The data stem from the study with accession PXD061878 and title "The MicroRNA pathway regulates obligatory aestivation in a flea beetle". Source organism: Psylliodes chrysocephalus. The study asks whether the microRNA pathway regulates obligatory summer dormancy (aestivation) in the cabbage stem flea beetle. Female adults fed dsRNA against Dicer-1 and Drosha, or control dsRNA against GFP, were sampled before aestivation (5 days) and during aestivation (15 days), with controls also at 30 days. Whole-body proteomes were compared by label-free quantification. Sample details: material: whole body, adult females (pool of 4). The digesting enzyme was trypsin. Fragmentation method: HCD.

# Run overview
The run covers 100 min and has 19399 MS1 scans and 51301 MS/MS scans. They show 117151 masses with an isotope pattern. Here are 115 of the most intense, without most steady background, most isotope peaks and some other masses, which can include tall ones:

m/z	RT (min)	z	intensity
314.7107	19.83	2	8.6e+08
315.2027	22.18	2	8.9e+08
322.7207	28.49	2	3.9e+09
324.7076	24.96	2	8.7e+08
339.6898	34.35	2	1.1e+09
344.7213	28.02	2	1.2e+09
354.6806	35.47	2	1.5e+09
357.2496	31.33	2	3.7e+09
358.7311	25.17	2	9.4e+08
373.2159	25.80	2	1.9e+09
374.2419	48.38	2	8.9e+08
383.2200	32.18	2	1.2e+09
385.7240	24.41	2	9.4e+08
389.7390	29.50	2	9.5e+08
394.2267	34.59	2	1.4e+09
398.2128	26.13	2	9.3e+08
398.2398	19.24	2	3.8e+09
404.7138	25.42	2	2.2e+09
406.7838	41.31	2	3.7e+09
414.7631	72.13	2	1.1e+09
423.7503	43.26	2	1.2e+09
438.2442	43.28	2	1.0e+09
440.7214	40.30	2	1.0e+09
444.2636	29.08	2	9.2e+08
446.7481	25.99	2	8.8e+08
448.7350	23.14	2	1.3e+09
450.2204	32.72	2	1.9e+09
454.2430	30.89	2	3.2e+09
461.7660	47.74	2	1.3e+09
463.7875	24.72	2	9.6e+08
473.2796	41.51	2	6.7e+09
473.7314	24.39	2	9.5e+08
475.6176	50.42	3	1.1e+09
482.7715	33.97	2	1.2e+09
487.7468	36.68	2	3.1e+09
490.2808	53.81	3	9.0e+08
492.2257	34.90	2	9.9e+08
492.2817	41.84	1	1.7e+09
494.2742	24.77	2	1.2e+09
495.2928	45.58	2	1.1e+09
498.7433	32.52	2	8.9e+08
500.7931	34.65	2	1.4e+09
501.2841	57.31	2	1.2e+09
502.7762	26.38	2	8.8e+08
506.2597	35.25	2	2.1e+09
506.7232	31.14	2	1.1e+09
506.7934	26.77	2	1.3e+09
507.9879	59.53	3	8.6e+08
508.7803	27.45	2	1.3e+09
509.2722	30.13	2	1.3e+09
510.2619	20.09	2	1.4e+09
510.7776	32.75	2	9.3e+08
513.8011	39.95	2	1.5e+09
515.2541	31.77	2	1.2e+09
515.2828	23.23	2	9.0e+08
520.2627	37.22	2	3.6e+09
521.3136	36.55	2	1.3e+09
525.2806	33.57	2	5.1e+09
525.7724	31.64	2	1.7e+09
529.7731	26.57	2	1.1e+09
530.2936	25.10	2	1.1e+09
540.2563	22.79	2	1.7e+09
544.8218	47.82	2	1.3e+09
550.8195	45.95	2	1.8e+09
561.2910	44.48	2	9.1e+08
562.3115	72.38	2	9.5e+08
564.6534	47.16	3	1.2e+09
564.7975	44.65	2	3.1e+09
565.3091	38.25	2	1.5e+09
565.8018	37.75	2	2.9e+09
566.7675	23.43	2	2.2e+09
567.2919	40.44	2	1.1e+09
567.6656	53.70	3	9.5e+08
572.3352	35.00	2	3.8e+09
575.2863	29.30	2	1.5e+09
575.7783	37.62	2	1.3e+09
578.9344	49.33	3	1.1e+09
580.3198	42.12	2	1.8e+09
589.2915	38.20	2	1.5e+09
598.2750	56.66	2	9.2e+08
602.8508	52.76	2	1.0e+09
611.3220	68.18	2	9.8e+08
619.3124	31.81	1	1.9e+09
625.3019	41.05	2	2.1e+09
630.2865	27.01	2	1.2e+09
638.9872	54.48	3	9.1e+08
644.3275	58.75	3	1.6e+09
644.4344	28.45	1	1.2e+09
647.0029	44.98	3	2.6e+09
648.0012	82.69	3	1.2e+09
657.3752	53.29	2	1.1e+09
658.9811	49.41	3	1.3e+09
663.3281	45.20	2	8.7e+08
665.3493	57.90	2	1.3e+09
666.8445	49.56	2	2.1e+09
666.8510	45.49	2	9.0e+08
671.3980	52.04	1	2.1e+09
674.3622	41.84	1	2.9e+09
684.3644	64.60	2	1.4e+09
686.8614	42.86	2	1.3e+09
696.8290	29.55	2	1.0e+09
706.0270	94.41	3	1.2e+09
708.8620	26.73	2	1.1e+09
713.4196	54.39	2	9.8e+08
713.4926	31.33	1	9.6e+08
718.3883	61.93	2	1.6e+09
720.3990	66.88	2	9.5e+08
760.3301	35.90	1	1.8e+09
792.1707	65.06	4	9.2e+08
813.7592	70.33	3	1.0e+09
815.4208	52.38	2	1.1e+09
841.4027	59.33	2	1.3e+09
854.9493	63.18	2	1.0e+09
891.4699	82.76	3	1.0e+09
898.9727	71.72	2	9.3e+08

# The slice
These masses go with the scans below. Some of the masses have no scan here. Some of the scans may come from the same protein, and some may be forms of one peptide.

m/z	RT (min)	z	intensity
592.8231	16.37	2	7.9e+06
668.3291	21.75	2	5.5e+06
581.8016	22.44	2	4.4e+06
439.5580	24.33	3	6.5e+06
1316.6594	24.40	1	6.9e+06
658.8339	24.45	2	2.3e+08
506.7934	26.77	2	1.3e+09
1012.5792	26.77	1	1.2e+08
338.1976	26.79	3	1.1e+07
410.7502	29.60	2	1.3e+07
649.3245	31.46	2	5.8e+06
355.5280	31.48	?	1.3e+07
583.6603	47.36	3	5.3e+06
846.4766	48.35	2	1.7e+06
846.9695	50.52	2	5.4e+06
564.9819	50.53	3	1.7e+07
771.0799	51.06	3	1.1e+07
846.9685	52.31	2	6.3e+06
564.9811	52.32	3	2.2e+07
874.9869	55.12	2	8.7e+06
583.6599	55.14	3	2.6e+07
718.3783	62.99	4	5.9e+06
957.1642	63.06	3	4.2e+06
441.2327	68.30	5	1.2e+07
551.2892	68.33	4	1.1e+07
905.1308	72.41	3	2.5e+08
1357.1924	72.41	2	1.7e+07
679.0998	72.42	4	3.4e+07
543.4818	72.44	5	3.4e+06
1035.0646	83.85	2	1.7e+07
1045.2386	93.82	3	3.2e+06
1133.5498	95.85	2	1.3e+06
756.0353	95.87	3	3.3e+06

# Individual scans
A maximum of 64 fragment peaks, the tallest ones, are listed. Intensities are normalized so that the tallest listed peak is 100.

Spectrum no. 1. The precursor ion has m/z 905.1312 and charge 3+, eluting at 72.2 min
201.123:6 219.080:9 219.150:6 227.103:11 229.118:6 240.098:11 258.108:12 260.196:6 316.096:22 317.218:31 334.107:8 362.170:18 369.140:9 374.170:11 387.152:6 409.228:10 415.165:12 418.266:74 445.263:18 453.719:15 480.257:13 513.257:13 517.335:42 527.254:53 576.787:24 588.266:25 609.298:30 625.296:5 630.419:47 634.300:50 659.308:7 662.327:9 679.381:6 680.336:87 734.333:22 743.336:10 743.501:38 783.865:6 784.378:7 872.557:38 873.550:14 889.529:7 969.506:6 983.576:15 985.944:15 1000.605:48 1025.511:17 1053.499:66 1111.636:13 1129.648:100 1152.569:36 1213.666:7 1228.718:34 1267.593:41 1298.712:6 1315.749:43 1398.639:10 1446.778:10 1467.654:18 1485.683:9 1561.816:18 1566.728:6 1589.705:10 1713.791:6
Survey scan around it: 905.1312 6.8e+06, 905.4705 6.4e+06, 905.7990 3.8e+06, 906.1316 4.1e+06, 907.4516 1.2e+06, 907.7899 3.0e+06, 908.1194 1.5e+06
Labelled peaks:
mz,ion
201.123,y4-NH3++
219.080,internal-MS
227.103,internal-PE
229.118,internal-VE
240.098,internal-EQ-H2O
258.108,internal-EQ
260.196,y2
316.096,internal-DMS-H2O
317.218,y3
334.107,internal-DMS
362.170,internal-FVD
369.140,internal-EQE-H2O
374.170,internal-PEF
387.152,internal-EQE
418.266,y4
453.719,b9++
480.257,b5
517.335,y5
527.254,b10++
576.787,b11++
588.266,internal-PEFVD
609.298,b6
625.296,b12-H2O++
630.419,y6
634.300,b12++
662.327,b7-H2O
680.336,b7
734.333,b14-H2O++
743.336,b14++
743.501,y7
783.865,b15-H2O++
983.576,y9-NH3
985.944,b18++
1000.605,y9
1025.511,a10
1053.499,b10
1111.636,y10-H2O
1129.648,y10
1152.569,b11
1228.718,y11
1267.593,b12
1298.712,y12-NH3
1315.749,y12
1398.639,b13
1446.778,y13
1467.654,b14-H2O
1561.816,y14
1566.728,b15-H2O
1713.791,b16
Leading candidate: ASIHAEAPEFVDMSVEQEILVTGIK
Reliability: 99%
Other possibilities: none
Protein: ATP synthase subunit beta (PSYICH_LOCUS10510, A0A9P0GE64)

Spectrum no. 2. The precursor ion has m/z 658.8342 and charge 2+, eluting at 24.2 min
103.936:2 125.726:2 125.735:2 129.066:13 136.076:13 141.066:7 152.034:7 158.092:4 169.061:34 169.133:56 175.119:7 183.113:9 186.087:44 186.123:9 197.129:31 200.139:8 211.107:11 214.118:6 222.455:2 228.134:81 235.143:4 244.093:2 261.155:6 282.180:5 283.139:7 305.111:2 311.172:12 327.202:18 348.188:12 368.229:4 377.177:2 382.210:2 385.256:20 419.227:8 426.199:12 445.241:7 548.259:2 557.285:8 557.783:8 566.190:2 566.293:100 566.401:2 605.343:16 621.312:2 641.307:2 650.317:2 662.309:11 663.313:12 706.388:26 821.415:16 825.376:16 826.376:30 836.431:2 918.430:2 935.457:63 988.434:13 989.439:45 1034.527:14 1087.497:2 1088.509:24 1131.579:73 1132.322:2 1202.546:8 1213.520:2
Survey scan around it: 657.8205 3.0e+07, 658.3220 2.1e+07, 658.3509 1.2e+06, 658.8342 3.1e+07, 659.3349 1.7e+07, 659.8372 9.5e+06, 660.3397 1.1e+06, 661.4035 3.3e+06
Labelled peaks:
mz,ion
136.076,immonium Y
158.092,a2
169.061,b2-NH3
169.133,internal-PV-CO
175.119,y1
186.087,b2
186.123,internal-VN-CO
197.129,internal-PV
214.118,internal-VN
283.139,b3
311.172,internal-PVN
368.229,y3-NH3
382.210,b4
385.256,y3
426.199,internal-PVND
557.285,y10-H2O++
557.783,y10-NH3++
566.293,y10++
605.343,y5
621.312,y11-H2O++
650.317,prec-NH3++
706.388,y6
821.415,y7
918.430,y8-NH3
935.457,y8
1034.527,y9
1131.579,y10
Leading candidate: GQPVNDTGYPIR
Reliability: 99%
Other possibilities: none
Protein: ATP synthase subunit beta (PSYICH_LOCUS10510, A0A9P0GE64)
Further peaks fit a co-eluting peptide: INVYYNEASGGK [z=2] - b2 228.134, y3 261.155, b3 327.202, y4 348.188, y5 419.227, y7 662.309, y8 825.376, y9 988.434

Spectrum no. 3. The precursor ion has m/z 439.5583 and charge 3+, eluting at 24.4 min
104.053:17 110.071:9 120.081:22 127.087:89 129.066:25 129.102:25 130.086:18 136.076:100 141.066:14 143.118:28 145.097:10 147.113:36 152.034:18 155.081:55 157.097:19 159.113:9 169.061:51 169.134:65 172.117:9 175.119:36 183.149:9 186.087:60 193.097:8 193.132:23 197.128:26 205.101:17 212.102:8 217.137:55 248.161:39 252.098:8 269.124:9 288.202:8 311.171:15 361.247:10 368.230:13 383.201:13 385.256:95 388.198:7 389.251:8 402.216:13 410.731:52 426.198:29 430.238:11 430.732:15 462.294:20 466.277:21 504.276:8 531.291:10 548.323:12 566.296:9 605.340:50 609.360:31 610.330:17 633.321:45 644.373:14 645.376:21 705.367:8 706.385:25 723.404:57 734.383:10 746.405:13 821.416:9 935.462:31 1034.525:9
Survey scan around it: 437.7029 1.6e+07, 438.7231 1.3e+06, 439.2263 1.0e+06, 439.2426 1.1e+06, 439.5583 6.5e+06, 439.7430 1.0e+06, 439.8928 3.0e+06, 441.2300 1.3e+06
The same neutral mass as scan 2, at another charge and at about the same time. Shared peaks include scan 2's y1, y3, y5, y6, y7, y8, y9 and y10++.
Labelled peaks:
mz,ion
136.076,immonium Y
169.061,b2-NH3
175.119,y1
186.087,b2
193.132,y3++
288.202,y2
311.171,internal-PVN
368.230,y3-NH3
385.256,y3
426.198,internal-PVND
531.291,y4-NH3
548.323,y4
566.296,y10++
605.340,y5
706.385,y6
821.416,y7
935.462,y8
1034.525,y9
Leading candidate: GQPVNDTGYPIR
Reliability: 99%
Other possibilities: none
Protein: ATP synthase subunit beta (PSYICH_LOCUS10510, A0A9P0GE64)
Further peaks fit a co-eluting peptide: GPNFTITK [z=2] - y1 147.113, b2 155.081, y2 248.161, b3 269.124, y3 361.247, y4 462.294, y5 609.360, y6 723.404

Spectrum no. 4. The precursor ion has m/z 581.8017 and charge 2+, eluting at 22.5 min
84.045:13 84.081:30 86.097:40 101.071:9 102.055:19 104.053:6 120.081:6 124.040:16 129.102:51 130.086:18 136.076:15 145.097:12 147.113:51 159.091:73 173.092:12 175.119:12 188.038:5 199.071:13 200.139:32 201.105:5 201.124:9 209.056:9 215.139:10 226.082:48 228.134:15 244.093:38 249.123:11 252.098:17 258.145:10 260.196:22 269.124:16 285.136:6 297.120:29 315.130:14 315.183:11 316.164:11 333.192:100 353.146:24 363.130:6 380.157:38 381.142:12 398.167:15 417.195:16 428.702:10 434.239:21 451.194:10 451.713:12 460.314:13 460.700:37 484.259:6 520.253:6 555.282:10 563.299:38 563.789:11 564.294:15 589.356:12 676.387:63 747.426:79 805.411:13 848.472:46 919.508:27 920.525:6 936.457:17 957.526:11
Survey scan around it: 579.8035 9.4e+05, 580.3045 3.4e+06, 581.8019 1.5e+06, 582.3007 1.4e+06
Labelled peaks:
mz,ion
84.045,immonium E-H2O
84.081,immonium K-NH3
86.097,immonium L/I
102.055,a1
129.102,y1-H2O
130.086,y1-NH3
147.113,y1
226.082,b2-H2O
244.093,b2
260.196,y2
297.120,b3-H2O
315.130,b3
398.167,b4-H2O
417.195,internal-SESI
460.314,y4
589.356,y5
676.387,y6
747.426,y7
848.472,y8
919.508,y9
Leading candidate: ENATASESILK
Reliability: 99%
Other possibilities: none
Protein: Programmed cell death protein 4 (PSYICH_LOCUS12890, A0A9P0D8A5)

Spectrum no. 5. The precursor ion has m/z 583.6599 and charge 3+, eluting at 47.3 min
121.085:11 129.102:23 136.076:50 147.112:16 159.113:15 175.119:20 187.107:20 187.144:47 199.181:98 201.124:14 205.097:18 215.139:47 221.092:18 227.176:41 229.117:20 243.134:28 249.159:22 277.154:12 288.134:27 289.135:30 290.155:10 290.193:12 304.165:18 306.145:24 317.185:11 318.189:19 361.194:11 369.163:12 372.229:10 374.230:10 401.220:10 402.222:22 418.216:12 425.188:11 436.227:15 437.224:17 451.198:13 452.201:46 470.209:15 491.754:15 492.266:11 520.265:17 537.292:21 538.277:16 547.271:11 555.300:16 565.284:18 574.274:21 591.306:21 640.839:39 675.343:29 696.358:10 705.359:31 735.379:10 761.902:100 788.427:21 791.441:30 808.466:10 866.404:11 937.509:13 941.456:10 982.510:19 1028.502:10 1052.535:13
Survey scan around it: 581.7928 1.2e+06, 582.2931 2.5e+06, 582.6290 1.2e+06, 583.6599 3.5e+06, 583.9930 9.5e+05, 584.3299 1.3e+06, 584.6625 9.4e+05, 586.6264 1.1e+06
Labelled peaks:
mz,ion
175.119,y1
199.181,a2
227.176,b2
491.754,y8++
547.271,y9-NH3++
591.306,y10++
640.839,y11++
675.343,y6
696.358,y12-H2O++
705.359,y12++
761.902,y13++
788.427,y7
982.510,y8
Leading candidate: LILEVAQH(cam)LGENTVR
Reliability: 90%
Other possibilities: none
Protein: ATP synthase subunit beta (PSYICH_LOCUS10510, A0A9P0GE64)

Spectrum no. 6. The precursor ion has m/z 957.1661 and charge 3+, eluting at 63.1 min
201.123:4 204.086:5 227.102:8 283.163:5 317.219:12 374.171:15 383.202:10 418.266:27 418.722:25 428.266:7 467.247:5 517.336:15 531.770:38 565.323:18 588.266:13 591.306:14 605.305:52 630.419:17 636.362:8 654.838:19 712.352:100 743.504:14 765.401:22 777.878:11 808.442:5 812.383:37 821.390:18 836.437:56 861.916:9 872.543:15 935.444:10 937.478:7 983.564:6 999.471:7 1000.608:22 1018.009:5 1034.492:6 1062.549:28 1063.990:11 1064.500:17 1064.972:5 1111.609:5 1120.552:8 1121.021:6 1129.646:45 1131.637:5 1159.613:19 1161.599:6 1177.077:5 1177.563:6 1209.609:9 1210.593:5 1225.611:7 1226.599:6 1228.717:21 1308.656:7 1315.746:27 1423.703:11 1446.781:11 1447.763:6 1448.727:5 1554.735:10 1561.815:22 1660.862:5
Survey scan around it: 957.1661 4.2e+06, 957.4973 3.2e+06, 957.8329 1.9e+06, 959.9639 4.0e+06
Relative to scan 1, the neutral mass is about 156.10 Da heavier. The peaks in common include scan 1's y6, y7, y9, y10, y11, y12, y13 and y14. Shifted by that mass, divided by the ion's charge: scan 1's b5 to 636.362 (b6 here), b6 to 765.401 (b7 here), b7 to 836.437 (b8 here), b9++ to 531.770 (b10++ here), b10 to 1209.609 (b11 here).
Labelled peaks:
mz,ion
201.123,y4-NH3++
227.102,internal-PE
283.163,b5++
317.219,y3
374.171,internal-PEF
383.202,b7++
418.266,y4
418.722,b8++
428.266,b4
467.247,b9++
517.336,y5
531.770,b10++
565.323,b5
588.266,internal-PEFVD
605.305,b11++
630.419,y6
636.362,b6
654.838,b12++
712.352,b13++
743.504,y7
765.401,b7
777.878,b14++
808.442,a8
812.383,b15-H2O++
821.390,b15++
836.437,b8
861.916,b16-H2O++
872.543,y8
935.444,b17++
999.471,b18++
1000.608,y9
1063.990,b19++
1064.500,b19++ iso1
1129.646,y10
1177.077,b21++
1209.609,b11
1226.599,b22++
1228.717,y11
1308.656,b12
1315.746,y12
1423.703,b13
1446.781,y13
1554.735,b14
1561.815,y14
Leading candidate: RASIHAEAPEFVDMSVEQEILVTGIK
Reliability: 99%
Other possibilities: none
Protein: ATP synthase subunit beta (PSYICH_LOCUS10510, A0A9P0GE64)

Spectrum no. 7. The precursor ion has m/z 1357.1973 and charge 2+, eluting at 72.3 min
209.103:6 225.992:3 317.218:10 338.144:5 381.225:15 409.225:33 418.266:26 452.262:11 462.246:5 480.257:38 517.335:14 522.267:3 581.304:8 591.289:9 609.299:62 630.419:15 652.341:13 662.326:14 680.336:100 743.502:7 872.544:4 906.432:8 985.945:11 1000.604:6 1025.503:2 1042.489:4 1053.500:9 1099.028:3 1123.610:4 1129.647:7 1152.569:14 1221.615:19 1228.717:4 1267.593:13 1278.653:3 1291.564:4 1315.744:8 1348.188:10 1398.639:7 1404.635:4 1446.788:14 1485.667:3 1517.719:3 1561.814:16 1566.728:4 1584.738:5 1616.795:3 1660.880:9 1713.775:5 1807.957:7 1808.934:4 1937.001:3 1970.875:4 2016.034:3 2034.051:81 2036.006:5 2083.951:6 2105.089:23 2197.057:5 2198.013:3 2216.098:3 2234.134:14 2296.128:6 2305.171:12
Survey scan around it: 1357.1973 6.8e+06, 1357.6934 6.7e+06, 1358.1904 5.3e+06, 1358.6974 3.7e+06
The same neutral mass as scan 1, at another charge and at about the same time. Shared peaks include scan 1's y6, y7, y9, y10, y11, y12, y13 and y14.
Labelled peaks:
mz,ion
209.103,internal-HA
317.218,y3
338.144,internal-HAE
381.225,a4
409.225,b4
418.266,y4
452.262,a5
462.246,b5-H2O
480.257,b5
517.335,y5
581.304,a6
591.289,b6-H2O
609.299,b6
630.419,y6
652.341,a7
662.326,b7-H2O
680.336,b7
743.502,y7
872.544,y8
906.432,b9
985.945,b18++
1000.604,y9
1025.503,a10
1042.489,b19++
1053.500,b10
1099.028,b20++
1129.647,y10
1152.569,b11
1221.615,y22++
1228.717,y11
1267.593,b12
1315.744,y12
1348.188,prec-H2O++
1398.639,b13
1446.788,y13
1485.667,b14
1561.814,y14
1566.728,b15-H2O
1584.738,b15
1660.880,y15
1713.775,b16
1807.957,y16
1937.001,y17
1970.875,b18
2016.034,y18-H2O
2034.051,y18
2083.951,b19
2105.089,y19
2197.057,b20
2216.098,y20-H2O
2234.134,y20
2296.128,b21
2305.171,y21
Leading candidate: ASIHAEAPEFVDMSVEQEILVTGIK
Reliability: 99%
Other possibilities: none
Protein: ATP synthase subunit beta (PSYICH_LOCUS10510, A0A9P0GE64)

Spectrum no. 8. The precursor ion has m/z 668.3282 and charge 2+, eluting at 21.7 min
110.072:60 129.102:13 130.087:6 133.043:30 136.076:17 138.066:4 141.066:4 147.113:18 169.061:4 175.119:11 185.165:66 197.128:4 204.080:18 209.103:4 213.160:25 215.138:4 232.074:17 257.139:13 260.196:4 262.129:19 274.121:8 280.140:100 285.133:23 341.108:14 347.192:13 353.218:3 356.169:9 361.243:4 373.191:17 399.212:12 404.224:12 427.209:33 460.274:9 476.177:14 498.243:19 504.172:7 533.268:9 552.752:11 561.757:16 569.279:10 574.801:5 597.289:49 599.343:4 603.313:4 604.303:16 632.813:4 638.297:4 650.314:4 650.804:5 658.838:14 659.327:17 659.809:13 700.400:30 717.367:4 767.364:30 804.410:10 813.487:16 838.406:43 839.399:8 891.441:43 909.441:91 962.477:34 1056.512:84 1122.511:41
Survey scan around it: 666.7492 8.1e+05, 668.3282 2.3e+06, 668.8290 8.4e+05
Labelled peaks:
mz,ion
110.072,immonium H
136.076,immonium Y
175.119,y1
209.103,internal-AH
257.139,internal-HF-CO
262.129,b3-H2O
280.140,b3
285.133,internal-HF
356.169,internal-AHF
399.212,a4
404.224,y4
427.209,b4
498.243,b5
533.268,y5
569.279,b6
597.289,y11++
604.303,y6
632.813,y12++
659.327,prec-H2O++
659.809,prec-NH3++
767.364,y7
838.406,y8
891.441,y9-H2O
909.441,y9
1056.512,y10
Leading candidate: AAHFAAYAEAASR
Reliability: 99%
Other possibilities: none
Protein: Cuticle protein (PSYICH_LOCUS11460, A0A9P0D3J0)
Further peaks fit a co-eluting peptide: VLC(cam)ASSQELAEK [z=2] - y1 147.113, b2 213.160, y3 347.192, b3 373.191, y4 460.274, y7 804.410, y9 962.477, y10 1122.511

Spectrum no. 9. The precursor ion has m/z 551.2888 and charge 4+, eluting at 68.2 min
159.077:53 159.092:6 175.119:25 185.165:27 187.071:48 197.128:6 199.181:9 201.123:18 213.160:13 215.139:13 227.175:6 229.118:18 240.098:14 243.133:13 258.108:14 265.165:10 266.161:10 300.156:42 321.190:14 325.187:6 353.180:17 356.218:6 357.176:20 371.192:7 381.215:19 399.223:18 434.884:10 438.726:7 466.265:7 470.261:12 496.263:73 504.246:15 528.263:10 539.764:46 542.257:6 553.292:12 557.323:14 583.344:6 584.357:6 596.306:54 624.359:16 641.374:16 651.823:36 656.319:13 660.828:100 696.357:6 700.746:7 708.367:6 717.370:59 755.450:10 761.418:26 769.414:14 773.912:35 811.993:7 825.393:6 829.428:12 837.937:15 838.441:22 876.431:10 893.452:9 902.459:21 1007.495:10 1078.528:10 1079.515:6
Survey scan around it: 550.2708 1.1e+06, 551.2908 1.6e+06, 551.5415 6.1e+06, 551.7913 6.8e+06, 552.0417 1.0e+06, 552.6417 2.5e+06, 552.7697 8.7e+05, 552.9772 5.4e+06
Labelled peaks:
mz,ion
159.077,a2
175.119,y1
185.165,internal-LV-CO
187.071,b2
199.181,internal-LI-CO
201.123,internal-VE-CO
213.160,internal-LV
215.139,internal-IE-CO
227.175,internal-LI
229.118,internal-VE
240.098,internal-EQ-H2O
243.133,internal-IE
258.108,internal-EQ
266.161,internal-HK
300.156,b3
353.180,internal-EQL-H2O
356.218,internal-LIE
357.176,internal-VEQ
371.192,internal-EQL
381.215,y6++
399.223,b4
438.726,y7++
470.261,internal-LVEQ
496.263,y4
504.246,y8++
528.263,b5
539.764,y9++
596.306,y10++
624.359,y5
651.823,y11-H2O++
656.319,b6
660.828,y11++
708.367,y12-H2O++
717.370,y12++
761.418,y6
769.414,b7
773.912,y13++
829.428,y14-NH3++
837.937,y14++
838.441,y14++ iso1
1078.528,y9
Leading candidate: DALVEQLIEIAMDHKPSHR
Reliability: 99%
Other possibilities: none
Protein: Programmed cell death protein 4 (PSYICH_LOCUS12890, A0A9P0D8A5)

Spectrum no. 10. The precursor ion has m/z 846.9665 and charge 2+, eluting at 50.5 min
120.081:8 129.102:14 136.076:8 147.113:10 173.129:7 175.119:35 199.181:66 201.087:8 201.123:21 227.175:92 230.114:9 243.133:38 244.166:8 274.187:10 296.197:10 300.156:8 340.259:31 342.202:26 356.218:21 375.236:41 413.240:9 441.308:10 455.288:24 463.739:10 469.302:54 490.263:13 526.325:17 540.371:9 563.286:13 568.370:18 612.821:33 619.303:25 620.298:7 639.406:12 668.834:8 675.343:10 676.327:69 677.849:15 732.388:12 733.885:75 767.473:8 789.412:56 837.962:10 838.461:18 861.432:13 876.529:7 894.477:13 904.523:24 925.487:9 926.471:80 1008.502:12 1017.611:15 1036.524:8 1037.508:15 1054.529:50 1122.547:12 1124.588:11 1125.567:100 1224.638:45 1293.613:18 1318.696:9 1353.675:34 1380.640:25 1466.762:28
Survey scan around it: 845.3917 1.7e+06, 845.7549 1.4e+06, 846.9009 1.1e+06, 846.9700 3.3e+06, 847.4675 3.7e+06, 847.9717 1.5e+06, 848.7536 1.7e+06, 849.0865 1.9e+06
Against scan 5, the neutral mass is about 56.04 Da lighter. The peaks in common include scan 5's b2 and y1. Shifted by that mass, divided by the ion's charge: that scan's y6 to 619.303 (y5 here), y8 to 926.471, y8++ to 463.739, y10++ to 563.286, y11++ to 612.821.
Labelled peaks:
mz,ion
173.129,internal-TV-CO
175.119,y1
199.181,a2
201.123,internal-TV
227.175,b2
243.133,internal-LE
274.187,y2
300.156,internal-EVA
340.259,b3
342.202,internal-LEV
356.218,internal-ILE
375.236,y3
413.240,internal-LEVA
441.308,a4
455.288,internal-ILEV
463.739,y8++
469.302,b4
490.263,y4
563.286,y10++
568.370,b5
612.821,y11++
619.303,y5
639.406,b6
668.834,y12-NH3++
676.327,y6
733.885,y13++
767.473,b7
789.412,y7
837.962,prec-H2O++
838.461,prec-NH3++
876.529,a8
904.523,b8
926.471,y8
1017.611,b9
1036.524,y9-H2O
1037.508,y9-NH3
1054.529,y9
1125.567,y10
1224.638,y11
1318.696,b12
1353.675,y12
1466.762,y13
Leading candidate: LILEVAQHLGEN(deam)TVR
Reliability: 99%
Other possibilities: none
Protein: ATP synthase subunit beta (PSYICH_LOCUS10510, A0A9P0GE64)

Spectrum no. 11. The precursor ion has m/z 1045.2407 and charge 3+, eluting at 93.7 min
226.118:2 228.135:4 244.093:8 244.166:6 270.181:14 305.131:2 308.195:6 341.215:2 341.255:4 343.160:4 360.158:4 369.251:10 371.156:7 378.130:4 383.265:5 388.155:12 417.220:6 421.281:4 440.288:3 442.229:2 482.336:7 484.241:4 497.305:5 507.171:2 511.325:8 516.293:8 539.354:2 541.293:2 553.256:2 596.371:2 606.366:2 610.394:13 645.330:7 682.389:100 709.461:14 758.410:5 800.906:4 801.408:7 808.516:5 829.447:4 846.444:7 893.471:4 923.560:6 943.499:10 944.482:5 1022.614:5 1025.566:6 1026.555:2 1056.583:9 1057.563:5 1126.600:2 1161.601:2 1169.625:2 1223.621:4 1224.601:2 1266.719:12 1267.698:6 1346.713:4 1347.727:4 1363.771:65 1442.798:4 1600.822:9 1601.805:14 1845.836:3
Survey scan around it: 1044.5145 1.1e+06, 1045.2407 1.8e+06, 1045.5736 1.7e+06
Labelled peaks:
mz,ion
228.135,internal-VQ
270.181,b3
308.195,internal-LPP
341.255,a4
343.160,internal-DVQ
369.251,b4
378.130,internal-FDD
383.265,internal-VAVI
417.220,y3
421.281,internal-LPPI
442.229,internal-VDVQ
482.336,b5
507.171,internal-FDDE
516.293,y4
539.354,b6
606.366,internal-PPILNA
610.394,b7
645.330,y5
682.389,y12++
709.461,b8
758.410,y6
808.516,b9
829.447,y7
923.560,b10
943.499,y8
1022.614,b11
1056.583,y9
1266.719,y11
1363.771,y12
Leading candidate: VVAVIGAVVDVQFDDELPPILNALEVQNR with an M+1 precursor
Reliability: 98%
Other possibilities: none
Protein: ATP synthase subunit beta (PSYICH_LOCUS10510, A0A9P0GE64)

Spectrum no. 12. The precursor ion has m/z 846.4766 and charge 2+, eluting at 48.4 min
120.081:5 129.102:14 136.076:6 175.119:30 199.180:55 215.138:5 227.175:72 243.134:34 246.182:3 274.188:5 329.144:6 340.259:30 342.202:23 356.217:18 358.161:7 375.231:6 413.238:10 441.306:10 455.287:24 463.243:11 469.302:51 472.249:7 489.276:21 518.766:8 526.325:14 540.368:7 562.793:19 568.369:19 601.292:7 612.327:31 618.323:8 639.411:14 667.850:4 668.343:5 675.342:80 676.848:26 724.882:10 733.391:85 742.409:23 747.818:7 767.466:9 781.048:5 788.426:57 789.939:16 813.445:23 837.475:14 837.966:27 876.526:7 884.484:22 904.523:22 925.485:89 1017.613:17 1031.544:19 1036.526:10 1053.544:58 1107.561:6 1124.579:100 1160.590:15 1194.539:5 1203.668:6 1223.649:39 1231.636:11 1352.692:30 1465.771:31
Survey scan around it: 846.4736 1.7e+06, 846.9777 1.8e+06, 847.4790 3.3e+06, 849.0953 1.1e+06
Compared with scan 5, the neutral mass is about 57.02 Da lighter. The peaks in common include that scan's b2, y1, y6 and y7. Shifted by that mass, divided by the ion's charge: that scan's y8 to 925.485, y8++ to 463.243, y10++ to 562.793, y11++ to 612.327, y12++ to 676.848.
Labelled peaks:
mz,ion
175.119,y1
199.180,a2
215.138,internal-LE-CO
227.175,b2
243.134,internal-LE
274.188,y2
340.259,b3
342.202,internal-LEV
356.217,internal-ILE
375.231,y3
413.238,internal-LEVA
441.306,a4
455.287,internal-ILEV
463.243,y8++
469.302,b4
472.249,y4-NH3
489.276,y4
518.766,y9-NH3++
562.793,y10++
568.369,b5
601.292,y5-NH3
612.327,y11++
618.323,y5
639.411,b6
667.850,y12-H2O++
668.343,y12-NH3++
675.342,y6
676.848,y12++
724.882,y13-NH3++
733.391,y13++
767.466,b7
788.426,y7
789.939,y14++
837.475,prec-H2O++
837.966,prec-NH3++
876.526,a8
904.523,b8
925.485,y8
1017.613,b9
1036.526,y9-NH3
1053.544,y9
1107.561,y10-NH3
1124.579,y10
1203.668,b11
1223.649,y11
1352.692,y12
1465.771,y13
Leading candidate: LILEVAQHLGENTVR
Reliability: 99%
Other possibilities: none
Protein: ATP synthase subunit beta (PSYICH_LOCUS10510, A0A9P0GE64)

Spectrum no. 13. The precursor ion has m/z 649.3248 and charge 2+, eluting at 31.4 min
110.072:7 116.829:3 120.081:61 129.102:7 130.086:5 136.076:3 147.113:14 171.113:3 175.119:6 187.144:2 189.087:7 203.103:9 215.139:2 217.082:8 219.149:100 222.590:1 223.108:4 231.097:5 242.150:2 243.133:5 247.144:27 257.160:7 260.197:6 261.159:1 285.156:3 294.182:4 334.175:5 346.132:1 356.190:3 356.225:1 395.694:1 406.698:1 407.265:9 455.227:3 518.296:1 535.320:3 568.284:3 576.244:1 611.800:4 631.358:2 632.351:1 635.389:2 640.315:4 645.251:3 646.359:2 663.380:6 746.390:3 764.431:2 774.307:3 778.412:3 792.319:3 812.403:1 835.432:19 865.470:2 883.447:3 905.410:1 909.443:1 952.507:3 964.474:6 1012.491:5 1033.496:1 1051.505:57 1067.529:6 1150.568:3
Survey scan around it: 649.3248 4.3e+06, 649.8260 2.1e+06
Labelled peaks:
mz,ion
120.081,immonium F
129.102,y1-H2O
130.086,y1-NH3
147.113,y1
189.087,internal-SE-CO
217.082,internal-SE
219.149,a2
247.144,b2
260.197,y2
261.159,internal-FI
334.175,b3
407.265,y3
518.296,y4-NH3
535.320,y4
640.315,prec-H2O++
646.359,y5-NH3
663.380,y5
778.412,y6
835.432,y7
964.474,y8
1033.496,y9-H2O
1051.505,y9
1150.568,y10
Leading candidate: FVSEGDQQFIK
Reliability: 99%
Other possibilities: none
Protein: Programmed cell death protein 4 (PSYICH_LOCUS12890, A0A9P0D8A5)

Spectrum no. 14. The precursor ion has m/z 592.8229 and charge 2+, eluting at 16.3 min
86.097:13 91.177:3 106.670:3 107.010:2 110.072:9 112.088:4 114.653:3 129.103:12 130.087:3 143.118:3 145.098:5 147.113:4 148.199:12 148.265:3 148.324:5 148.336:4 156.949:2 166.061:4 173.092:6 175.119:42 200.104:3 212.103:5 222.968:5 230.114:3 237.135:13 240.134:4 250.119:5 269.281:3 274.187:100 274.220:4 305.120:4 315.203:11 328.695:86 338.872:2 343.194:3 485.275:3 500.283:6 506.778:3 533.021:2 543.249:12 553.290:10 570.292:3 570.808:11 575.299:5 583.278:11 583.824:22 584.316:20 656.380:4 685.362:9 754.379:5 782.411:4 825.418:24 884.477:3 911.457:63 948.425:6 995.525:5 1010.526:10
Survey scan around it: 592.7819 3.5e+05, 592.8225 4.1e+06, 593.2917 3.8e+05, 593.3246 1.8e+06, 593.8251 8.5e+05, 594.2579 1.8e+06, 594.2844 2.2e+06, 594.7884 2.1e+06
Labelled peaks: none
Leading candidate: no confident match

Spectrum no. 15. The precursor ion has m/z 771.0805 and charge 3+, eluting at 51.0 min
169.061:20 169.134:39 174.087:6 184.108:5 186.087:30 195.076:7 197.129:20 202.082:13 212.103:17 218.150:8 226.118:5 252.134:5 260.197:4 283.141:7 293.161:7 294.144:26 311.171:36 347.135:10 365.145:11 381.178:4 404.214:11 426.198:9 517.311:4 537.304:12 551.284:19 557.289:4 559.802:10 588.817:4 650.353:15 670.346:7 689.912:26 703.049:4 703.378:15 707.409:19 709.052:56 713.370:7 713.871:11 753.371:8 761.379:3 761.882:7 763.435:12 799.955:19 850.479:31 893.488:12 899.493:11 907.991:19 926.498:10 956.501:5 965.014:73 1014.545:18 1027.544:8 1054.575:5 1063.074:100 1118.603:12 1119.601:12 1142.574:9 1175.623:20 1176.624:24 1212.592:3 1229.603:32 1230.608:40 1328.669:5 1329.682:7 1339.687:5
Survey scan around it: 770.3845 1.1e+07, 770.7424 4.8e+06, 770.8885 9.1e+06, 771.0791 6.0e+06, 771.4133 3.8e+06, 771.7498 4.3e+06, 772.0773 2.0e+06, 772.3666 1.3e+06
Labelled peaks:
mz,ion
169.061,b2-NH3
186.087,b2
283.141,b3
311.171,internal-PVN
426.198,internal-PVND
517.311,y5
689.912,y13++
703.378,y7
709.052,y20+++
799.955,y15++
850.479,y16++
899.493,y9
907.991,y17++
956.501,y18-NH3++
965.014,y18++
1014.545,y19++
1063.074,y20++
Leading candidate: GQPVNDTGYPIRIPVGEATLGR with an M+1 precursor
Reliability: 90%
Other possibilities: none
Protein: ATP synthase subunit beta (PSYICH_LOCUS10510, A0A9P0GE64)

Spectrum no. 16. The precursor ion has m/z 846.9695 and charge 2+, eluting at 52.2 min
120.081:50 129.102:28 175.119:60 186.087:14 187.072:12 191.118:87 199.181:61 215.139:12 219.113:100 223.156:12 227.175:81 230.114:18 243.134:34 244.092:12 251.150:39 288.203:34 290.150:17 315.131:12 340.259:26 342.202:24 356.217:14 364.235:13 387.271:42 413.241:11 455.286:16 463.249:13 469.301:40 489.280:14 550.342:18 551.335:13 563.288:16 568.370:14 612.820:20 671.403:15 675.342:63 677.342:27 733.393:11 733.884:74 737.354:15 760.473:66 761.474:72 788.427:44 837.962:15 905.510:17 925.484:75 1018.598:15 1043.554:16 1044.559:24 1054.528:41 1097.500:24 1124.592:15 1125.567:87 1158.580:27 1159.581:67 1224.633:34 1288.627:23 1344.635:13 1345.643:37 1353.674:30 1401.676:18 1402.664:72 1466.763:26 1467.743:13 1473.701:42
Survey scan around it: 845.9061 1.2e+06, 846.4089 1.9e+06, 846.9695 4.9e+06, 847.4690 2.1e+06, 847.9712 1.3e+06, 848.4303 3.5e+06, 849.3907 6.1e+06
The same precursor as scan 10, but 2 min later. A modification may sit on another residue here, which would move the fragments between the two sites. The peaks in common include that scan's y9, y10, y10++, y11, y11++, y12, y13 and y13++.
Labelled peaks:
mz,ion
175.119,y1
187.072,internal-GE
199.181,a2
215.139,internal-LE-CO
223.156,internal-HL-CO
227.175,b2
243.134,internal-LE
244.092,internal-EN
251.150,internal-HL
340.259,b3
342.202,internal-LEV
356.217,internal-ILE
413.241,internal-LEVA
455.286,internal-ILEV
463.249,y8++
469.301,b4
489.280,y4
563.288,y10++
568.370,b5
612.820,y11++
675.342,y6
677.342,y12++
733.884,y13++
788.427,y7
837.962,prec-H2O++
905.510,b8
925.484,y8
1018.598,b9
1054.528,y9
1125.567,y10
1224.633,y11
1353.674,y12
1466.763,y13
Leading candidate: LILEVAQ(deam)HLGENTVR
Reliability: 99%
Other possibilities: none
Protein: ATP synthase subunit beta (PSYICH_LOCUS10510, A0A9P0GE64)

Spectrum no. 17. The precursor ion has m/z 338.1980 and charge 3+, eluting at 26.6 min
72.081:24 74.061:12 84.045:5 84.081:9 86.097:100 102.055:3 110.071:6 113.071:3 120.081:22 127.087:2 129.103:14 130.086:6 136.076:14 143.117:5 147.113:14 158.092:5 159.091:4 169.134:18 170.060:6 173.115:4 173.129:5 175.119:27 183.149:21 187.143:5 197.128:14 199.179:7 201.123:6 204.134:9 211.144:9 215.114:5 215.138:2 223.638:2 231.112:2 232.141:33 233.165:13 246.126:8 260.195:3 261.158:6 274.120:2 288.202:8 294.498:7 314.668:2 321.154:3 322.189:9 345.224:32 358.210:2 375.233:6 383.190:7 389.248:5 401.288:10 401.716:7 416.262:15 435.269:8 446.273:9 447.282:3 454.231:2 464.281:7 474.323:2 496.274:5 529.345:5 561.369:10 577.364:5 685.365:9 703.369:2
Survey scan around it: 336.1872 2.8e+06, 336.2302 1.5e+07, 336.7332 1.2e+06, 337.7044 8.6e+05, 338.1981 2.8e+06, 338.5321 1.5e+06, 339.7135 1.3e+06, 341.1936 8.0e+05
Labelled peaks:
mz,ion
72.081,immonium V
74.061,immonium T
84.045,immonium E-H2O
86.097,immonium L/I
102.055,immonium E
158.092,y1-NH3
169.134,internal-PV-CO
173.115,y3++
175.119,y1
183.149,a2
187.143,internal-TL-CO
197.128,internal-PV
211.144,b2
215.114,y2-NH3
215.138,internal-TL
223.638,y4++
232.141,y2
345.224,y3
383.190,internal-PVGE
446.273,y4
454.231,internal-PVGEA
496.274,b5
685.365,y7-H2O
703.369,y7
Leading candidate: IPVGEATLGR
Reliability: 99%
Other possibilities: none
Protein: ATP synthase subunit beta (PSYICH_LOCUS10510, A0A9P0GE64)

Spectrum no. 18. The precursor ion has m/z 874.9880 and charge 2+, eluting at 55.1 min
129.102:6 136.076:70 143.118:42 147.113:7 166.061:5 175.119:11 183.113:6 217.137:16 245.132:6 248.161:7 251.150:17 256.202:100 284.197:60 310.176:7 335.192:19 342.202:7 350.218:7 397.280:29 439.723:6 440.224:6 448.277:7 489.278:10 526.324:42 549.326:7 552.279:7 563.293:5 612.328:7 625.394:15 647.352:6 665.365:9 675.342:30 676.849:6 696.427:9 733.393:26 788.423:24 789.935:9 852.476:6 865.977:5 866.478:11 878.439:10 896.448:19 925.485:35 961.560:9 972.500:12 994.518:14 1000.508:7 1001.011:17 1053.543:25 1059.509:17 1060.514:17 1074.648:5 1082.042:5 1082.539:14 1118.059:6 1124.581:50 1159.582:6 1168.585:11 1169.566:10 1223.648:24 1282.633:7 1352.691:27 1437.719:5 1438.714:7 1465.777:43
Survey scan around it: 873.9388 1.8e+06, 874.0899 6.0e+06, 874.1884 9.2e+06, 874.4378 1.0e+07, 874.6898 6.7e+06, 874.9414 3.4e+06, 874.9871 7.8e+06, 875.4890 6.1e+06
The same neutral mass as scan 5, in a different charge state, but 8 min later. A modification may sit on another residue here, which would move the fragments between the two sites. Recurring here: that scan's y1, y6 and y7.
Labelled peaks:
mz,ion
143.118,a1
175.119,y1
251.150,internal-HL
256.202,a2
284.197,b2
342.202,internal-LEV
397.280,b3
489.278,y4
526.324,b4
612.328,y11++
625.394,b5
675.342,y6
676.849,y12++
696.427,b6
733.393,y13++
788.423,y7
789.935,y14++
865.977,prec-H2O++
866.478,prec-NH3++
925.485,y8
1053.543,y9
1124.581,y10
1223.648,y11
1352.691,y12
1465.777,y13
Leading candidate: (cam)-LILEVAQHLGENTVR
Reliability: 80%
Other possibilities: none
Protein: ATP synthase subunit beta (PSYICH_LOCUS10510, A0A9P0GE64), if the peptide is right

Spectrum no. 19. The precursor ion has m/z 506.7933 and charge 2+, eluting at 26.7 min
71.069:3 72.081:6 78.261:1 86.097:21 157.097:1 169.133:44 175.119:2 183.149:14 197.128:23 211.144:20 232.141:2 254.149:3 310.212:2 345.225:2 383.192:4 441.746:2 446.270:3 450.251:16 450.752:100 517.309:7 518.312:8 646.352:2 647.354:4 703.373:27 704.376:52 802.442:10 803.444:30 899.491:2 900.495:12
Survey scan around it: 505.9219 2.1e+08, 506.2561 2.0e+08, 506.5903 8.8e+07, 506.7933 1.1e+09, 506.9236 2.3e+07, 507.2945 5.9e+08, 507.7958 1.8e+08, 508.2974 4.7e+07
Same neutral mass as scan 17, in a different charge state and at about the same time. The peaks in common include scan 17's b2, y1, y2, y3, y4 and y7.
Labelled peaks:
mz,ion
72.081,immonium V
86.097,immonium L/I
175.119,y1
183.149,a2
211.144,b2
232.141,y2
254.149,internal-PVG
310.212,b3
345.225,y3
383.192,internal-PVGE
446.270,y4
450.251,y9++
517.309,y5
646.352,y6
703.373,y7
802.442,y8
899.491,y9
Leading candidate: IPVGEATLGR
Reliability: 99%
Other possibilities: none
Protein: ATP synthase subunit beta (PSYICH_LOCUS10510, A0A9P0GE64)

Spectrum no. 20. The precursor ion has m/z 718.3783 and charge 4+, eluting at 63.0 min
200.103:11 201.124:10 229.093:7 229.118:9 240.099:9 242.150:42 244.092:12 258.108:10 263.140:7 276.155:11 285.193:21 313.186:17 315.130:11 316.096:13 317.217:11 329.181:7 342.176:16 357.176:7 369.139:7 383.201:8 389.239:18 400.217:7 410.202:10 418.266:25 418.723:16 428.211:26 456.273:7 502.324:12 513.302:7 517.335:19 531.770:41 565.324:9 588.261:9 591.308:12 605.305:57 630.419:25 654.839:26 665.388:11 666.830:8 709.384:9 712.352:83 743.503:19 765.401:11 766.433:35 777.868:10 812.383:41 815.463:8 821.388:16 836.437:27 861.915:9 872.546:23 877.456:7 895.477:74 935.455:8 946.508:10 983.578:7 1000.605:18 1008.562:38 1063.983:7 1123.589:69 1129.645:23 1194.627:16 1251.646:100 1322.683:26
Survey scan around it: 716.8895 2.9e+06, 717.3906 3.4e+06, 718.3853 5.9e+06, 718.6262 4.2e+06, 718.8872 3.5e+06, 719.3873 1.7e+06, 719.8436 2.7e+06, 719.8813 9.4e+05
Labelled peaks:
mz,ion
201.124,y4-NH3++
229.118,internal-VE
240.099,internal-EQ-H2O
258.108,internal-EQ
317.217,y3
357.176,internal-VEQ
383.201,b7++
418.266,y4
418.723,b8++
517.335,y5
531.770,b10++
565.324,b5
605.305,b11++
630.419,y6
654.839,b12++
712.352,b13++
743.503,y7
765.401,b7
777.868,b14++
812.383,b15-H2O++
821.388,b15++
836.437,b8
861.915,b16-H2O++
872.546,y8
895.477,y16-H2O++
983.578,y9-NH3
1000.605,y9
1129.645,y10
Leading candidate: RASIHAEAPEFVDMSVEQEILVTGIK with an M+1 precursor
Reliability: 99%
Other possibilities: none
Protein: ATP synthase subunit beta (PSYICH_LOCUS10510, A0A9P0GE64)

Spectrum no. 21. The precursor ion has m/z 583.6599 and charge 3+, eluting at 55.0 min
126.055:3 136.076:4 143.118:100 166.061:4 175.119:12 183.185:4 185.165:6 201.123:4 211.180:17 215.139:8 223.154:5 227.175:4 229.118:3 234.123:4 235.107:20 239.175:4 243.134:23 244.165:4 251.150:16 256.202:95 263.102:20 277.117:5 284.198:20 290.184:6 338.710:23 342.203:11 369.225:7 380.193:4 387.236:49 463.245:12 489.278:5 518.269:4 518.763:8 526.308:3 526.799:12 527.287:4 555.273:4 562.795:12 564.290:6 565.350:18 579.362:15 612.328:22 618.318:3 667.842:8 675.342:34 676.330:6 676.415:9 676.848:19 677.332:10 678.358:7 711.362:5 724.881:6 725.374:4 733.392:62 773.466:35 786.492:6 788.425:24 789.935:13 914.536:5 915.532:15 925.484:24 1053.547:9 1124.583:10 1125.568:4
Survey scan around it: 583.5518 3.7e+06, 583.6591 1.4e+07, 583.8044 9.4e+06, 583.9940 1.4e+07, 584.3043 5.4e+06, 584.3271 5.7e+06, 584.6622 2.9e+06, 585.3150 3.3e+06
Same precursor as scan 5, but 8 min later. A modification may sit on another residue here, which would move the fragments between the two sites. Shared peaks include that scan's y1, y6 and y7.
Labelled peaks:
mz,ion
143.118,a1
175.119,y1
201.123,internal-TV
215.139,internal-LE-CO
223.154,internal-HL-CO
227.175,internal-IL
229.118,internal-EV
243.134,internal-LE
251.150,internal-HL
256.202,a2
284.198,b2
342.203,internal-LEV
463.245,y8++
489.278,y4
518.269,y9-H2O++
518.763,y9-NH3++
562.795,y10++
612.328,y11++
618.318,y5
667.842,y12-H2O++
675.342,y6
676.848,y12++
724.881,y13-NH3++
733.392,y13++
788.425,y7
789.935,y14++
925.484,y8
1053.547,y9
1124.583,y10
Leading candidate: (cam)-LILEVAQHLGENTVR
Reliability: 75%
Other possibilities: none
Protein: ATP synthase subunit beta (PSYICH_LOCUS10510, A0A9P0GE64), if the peptide is right

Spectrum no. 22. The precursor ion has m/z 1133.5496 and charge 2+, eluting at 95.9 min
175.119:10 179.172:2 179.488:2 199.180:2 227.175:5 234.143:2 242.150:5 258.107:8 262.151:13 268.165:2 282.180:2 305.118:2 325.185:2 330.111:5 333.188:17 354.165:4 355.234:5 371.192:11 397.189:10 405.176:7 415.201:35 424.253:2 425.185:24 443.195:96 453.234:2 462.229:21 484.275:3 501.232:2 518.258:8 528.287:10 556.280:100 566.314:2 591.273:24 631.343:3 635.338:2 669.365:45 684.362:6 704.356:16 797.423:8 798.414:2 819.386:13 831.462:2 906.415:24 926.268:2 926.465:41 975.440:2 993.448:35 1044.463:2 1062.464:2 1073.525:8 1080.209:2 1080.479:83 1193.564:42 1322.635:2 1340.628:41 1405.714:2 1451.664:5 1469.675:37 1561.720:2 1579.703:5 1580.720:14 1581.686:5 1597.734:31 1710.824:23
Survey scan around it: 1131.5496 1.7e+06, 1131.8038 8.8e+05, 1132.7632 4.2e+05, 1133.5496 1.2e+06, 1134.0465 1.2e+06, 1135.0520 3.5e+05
Labelled peaks:
mz,ion
175.119,y1
199.180,internal-LL-CO
227.175,internal-LL
242.150,internal-LQ
258.107,internal-QE
262.151,y2
330.111,b3
333.188,y3
355.234,internal-LLQ
371.192,internal-LQE
405.176,internal-QEF
415.201,a4
425.185,b4-H2O
443.195,b4
462.229,y4
484.275,internal-LLQE
518.258,internal-LQEF
528.287,a5
556.280,b5
591.273,y5
669.365,b6
704.356,y6
797.423,b7
819.386,y7
906.415,y8
926.465,b8
975.440,y9-H2O
993.448,y9
1062.464,y10-H2O
1073.525,b9
1080.479,y10
1193.564,y11
1340.628,y12
1451.664,y13-H2O
1469.675,y13
1580.720,y14-NH3
1597.734,y14
1710.824,y15
Leading candidate: (pyro)-QMSLLLQEFLSSSDIEEASR
Reliability: 99%
Other possibilities: none
Protein: Programmed cell death protein 4 (PSYICH_LOCUS12890, A0A9P0D8A5)

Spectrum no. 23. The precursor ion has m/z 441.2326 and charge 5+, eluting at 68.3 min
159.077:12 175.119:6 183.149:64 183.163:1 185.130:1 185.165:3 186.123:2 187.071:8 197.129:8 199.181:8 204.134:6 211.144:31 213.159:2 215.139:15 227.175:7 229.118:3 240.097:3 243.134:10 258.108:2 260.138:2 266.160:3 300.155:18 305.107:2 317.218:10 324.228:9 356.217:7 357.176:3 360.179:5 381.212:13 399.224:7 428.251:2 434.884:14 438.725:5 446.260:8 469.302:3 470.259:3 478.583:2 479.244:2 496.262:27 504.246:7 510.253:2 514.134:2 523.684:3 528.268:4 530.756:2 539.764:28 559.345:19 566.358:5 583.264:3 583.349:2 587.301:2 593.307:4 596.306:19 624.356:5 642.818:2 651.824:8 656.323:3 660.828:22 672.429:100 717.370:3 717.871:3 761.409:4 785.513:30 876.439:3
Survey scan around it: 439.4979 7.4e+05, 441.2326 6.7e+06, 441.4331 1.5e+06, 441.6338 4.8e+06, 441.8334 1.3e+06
The same neutral mass as scan 9, in a different charge state and at about the same time. Recurring here: that scan's y6, y6++, y7++, y8++, y9++, y10++, y11++ and y12++.
Labelled peaks:
mz,ion
159.077,a2
175.119,y1
187.071,b2
300.155,b3
356.217,internal-LIE
357.176,internal-VEQ
360.179,y9+++
381.212,y6++
399.224,b4
438.725,y7++
469.302,internal-LIEI
470.259,internal-LVEQ
478.583,y12+++
496.262,y4
504.246,y8++
510.253,b5-H2O
528.268,b5
530.756,y9-H2O++
539.764,y9++
587.301,y10-H2O++
596.306,y10++
624.356,y5
651.824,y11-H2O++
656.323,b6
660.828,y11++
717.370,y12++
717.871,y12++ iso1
761.409,y6
876.439,y7
Leading candidate: DALVEQLIEIAMDHKPSHR
Reliability: 99%
Other possibilities: none
Protein: Programmed cell death protein 4 (PSYICH_LOCUS12890, A0A9P0D8A5)

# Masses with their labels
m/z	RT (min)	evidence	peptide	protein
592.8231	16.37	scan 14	unknown	-
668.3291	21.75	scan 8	AAHFAAYAEAASR	Cuticle protein (A0A9P0D3J0)
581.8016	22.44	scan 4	ENATASESILK	Programmed cell death protein 4 (A0A9P0D8A5)
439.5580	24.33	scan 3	GQPVNDTGYPIR	ATP synthase subunit beta (A0A9P0GE64)
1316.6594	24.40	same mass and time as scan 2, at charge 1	GQPVNDTGYPIR	ATP synthase subunit beta (A0A9P0GE64)
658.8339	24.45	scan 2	GQPVNDTGYPIR	ATP synthase subunit beta (A0A9P0GE64)
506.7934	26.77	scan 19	IPVGEATLGR	ATP synthase subunit beta (A0A9P0GE64)
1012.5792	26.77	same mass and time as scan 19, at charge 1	IPVGEATLGR	ATP synthase subunit beta (A0A9P0GE64)
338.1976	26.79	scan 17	IPVGEATLGR	ATP synthase subunit beta (A0A9P0GE64)
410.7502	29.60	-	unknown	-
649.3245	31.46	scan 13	FVSEGDQQFIK	Programmed cell death protein 4 (A0A9P0D8A5)
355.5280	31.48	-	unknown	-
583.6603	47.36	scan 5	LILEVAQH(cam)LGENTVR	ATP synthase subunit beta (A0A9P0GE64)
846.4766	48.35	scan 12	LILEVAQHLGENTVR	ATP synthase subunit beta (A0A9P0GE64)
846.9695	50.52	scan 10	LILEVAQHLGEN(deam)TVR	ATP synthase subunit beta (A0A9P0GE64)
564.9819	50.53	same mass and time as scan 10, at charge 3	LILEVAQHLGEN(deam)TVR	ATP synthase subunit beta (A0A9P0GE64)
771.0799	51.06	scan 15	GQPVNDTGYPIRIPVGEATLGR with an M+1 precursor	ATP synthase subunit beta (A0A9P0GE64)
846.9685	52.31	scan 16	LILEVAQ(deam)HLGENTVR	ATP synthase subunit beta (A0A9P0GE64)
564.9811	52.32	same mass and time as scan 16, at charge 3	LILEVAQ(deam)HLGENTVR	ATP synthase subunit beta (A0A9P0GE64)
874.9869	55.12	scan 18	(cam)-LILEVAQHLGENTVR (uncertain)	ATP synthase subunit beta (A0A9P0GE64), if the peptide is right
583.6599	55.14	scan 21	(cam)-LILEVAQHLGENTVR (uncertain)	ATP synthase subunit beta (A0A9P0GE64), if the peptide is right
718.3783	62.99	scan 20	RASIHAEAPEFVDMSVEQEILVTGIK with an M+1 precursor	ATP synthase subunit beta (A0A9P0GE64)
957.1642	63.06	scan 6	RASIHAEAPEFVDMSVEQEILVTGIK	ATP synthase subunit beta (A0A9P0GE64)
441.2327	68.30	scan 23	DALVEQLIEIAMDHKPSHR	Programmed cell death protein 4 (A0A9P0D8A5)
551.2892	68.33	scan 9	DALVEQLIEIAMDHKPSHR	Programmed cell death protein 4 (A0A9P0D8A5)
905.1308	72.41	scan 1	ASIHAEAPEFVDMSVEQEILVTGIK	ATP synthase subunit beta (A0A9P0GE64)
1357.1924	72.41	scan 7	ASIHAEAPEFVDMSVEQEILVTGIK	ATP synthase subunit beta (A0A9P0GE64)
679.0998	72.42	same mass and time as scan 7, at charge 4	ASIHAEAPEFVDMSVEQEILVTGIK	ATP synthase subunit beta (A0A9P0GE64)
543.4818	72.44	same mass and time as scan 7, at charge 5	ASIHAEAPEFVDMSVEQEILVTGIK	ATP synthase subunit beta (A0A9P0GE64)
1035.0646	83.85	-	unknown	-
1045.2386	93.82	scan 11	VVAVIGAVVDVQFDDELPPILNALEVQNR with an M+1 precursor	ATP synthase subunit beta (A0A9P0GE64)
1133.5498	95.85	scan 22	(pyro)-QMSLLLQEFLSSSDIEEASR	Programmed cell death protein 4 (A0A9P0D8A5)
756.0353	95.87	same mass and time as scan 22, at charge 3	(pyro)-QMSLLLQEFLSSSDIEEASR	Programmed cell death protein 4 (A0A9P0D8A5)

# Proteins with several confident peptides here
- Scans 1, 2, 3, 5, 6, 7, 10, 11, 12, 15, 16, 17, 19 and 20: 7 peptides of ATP synthase subunit beta (PSYICH_LOCUS10510, A0A9P0GE64). These scans cover residues 53-81, 85-99, 112-133 and 153-178 of its 517 residues. Scans 18 and 21 may belong here too.
- Scans 4, 9, 13, 22 and 23: 4 peptides of Programmed cell death protein 4 (PSYICH_LOCUS12890, A0A9P0D8A5). These scans cover residues 28-38, 168-186, 300-319 and 425-435 of its 441 residues.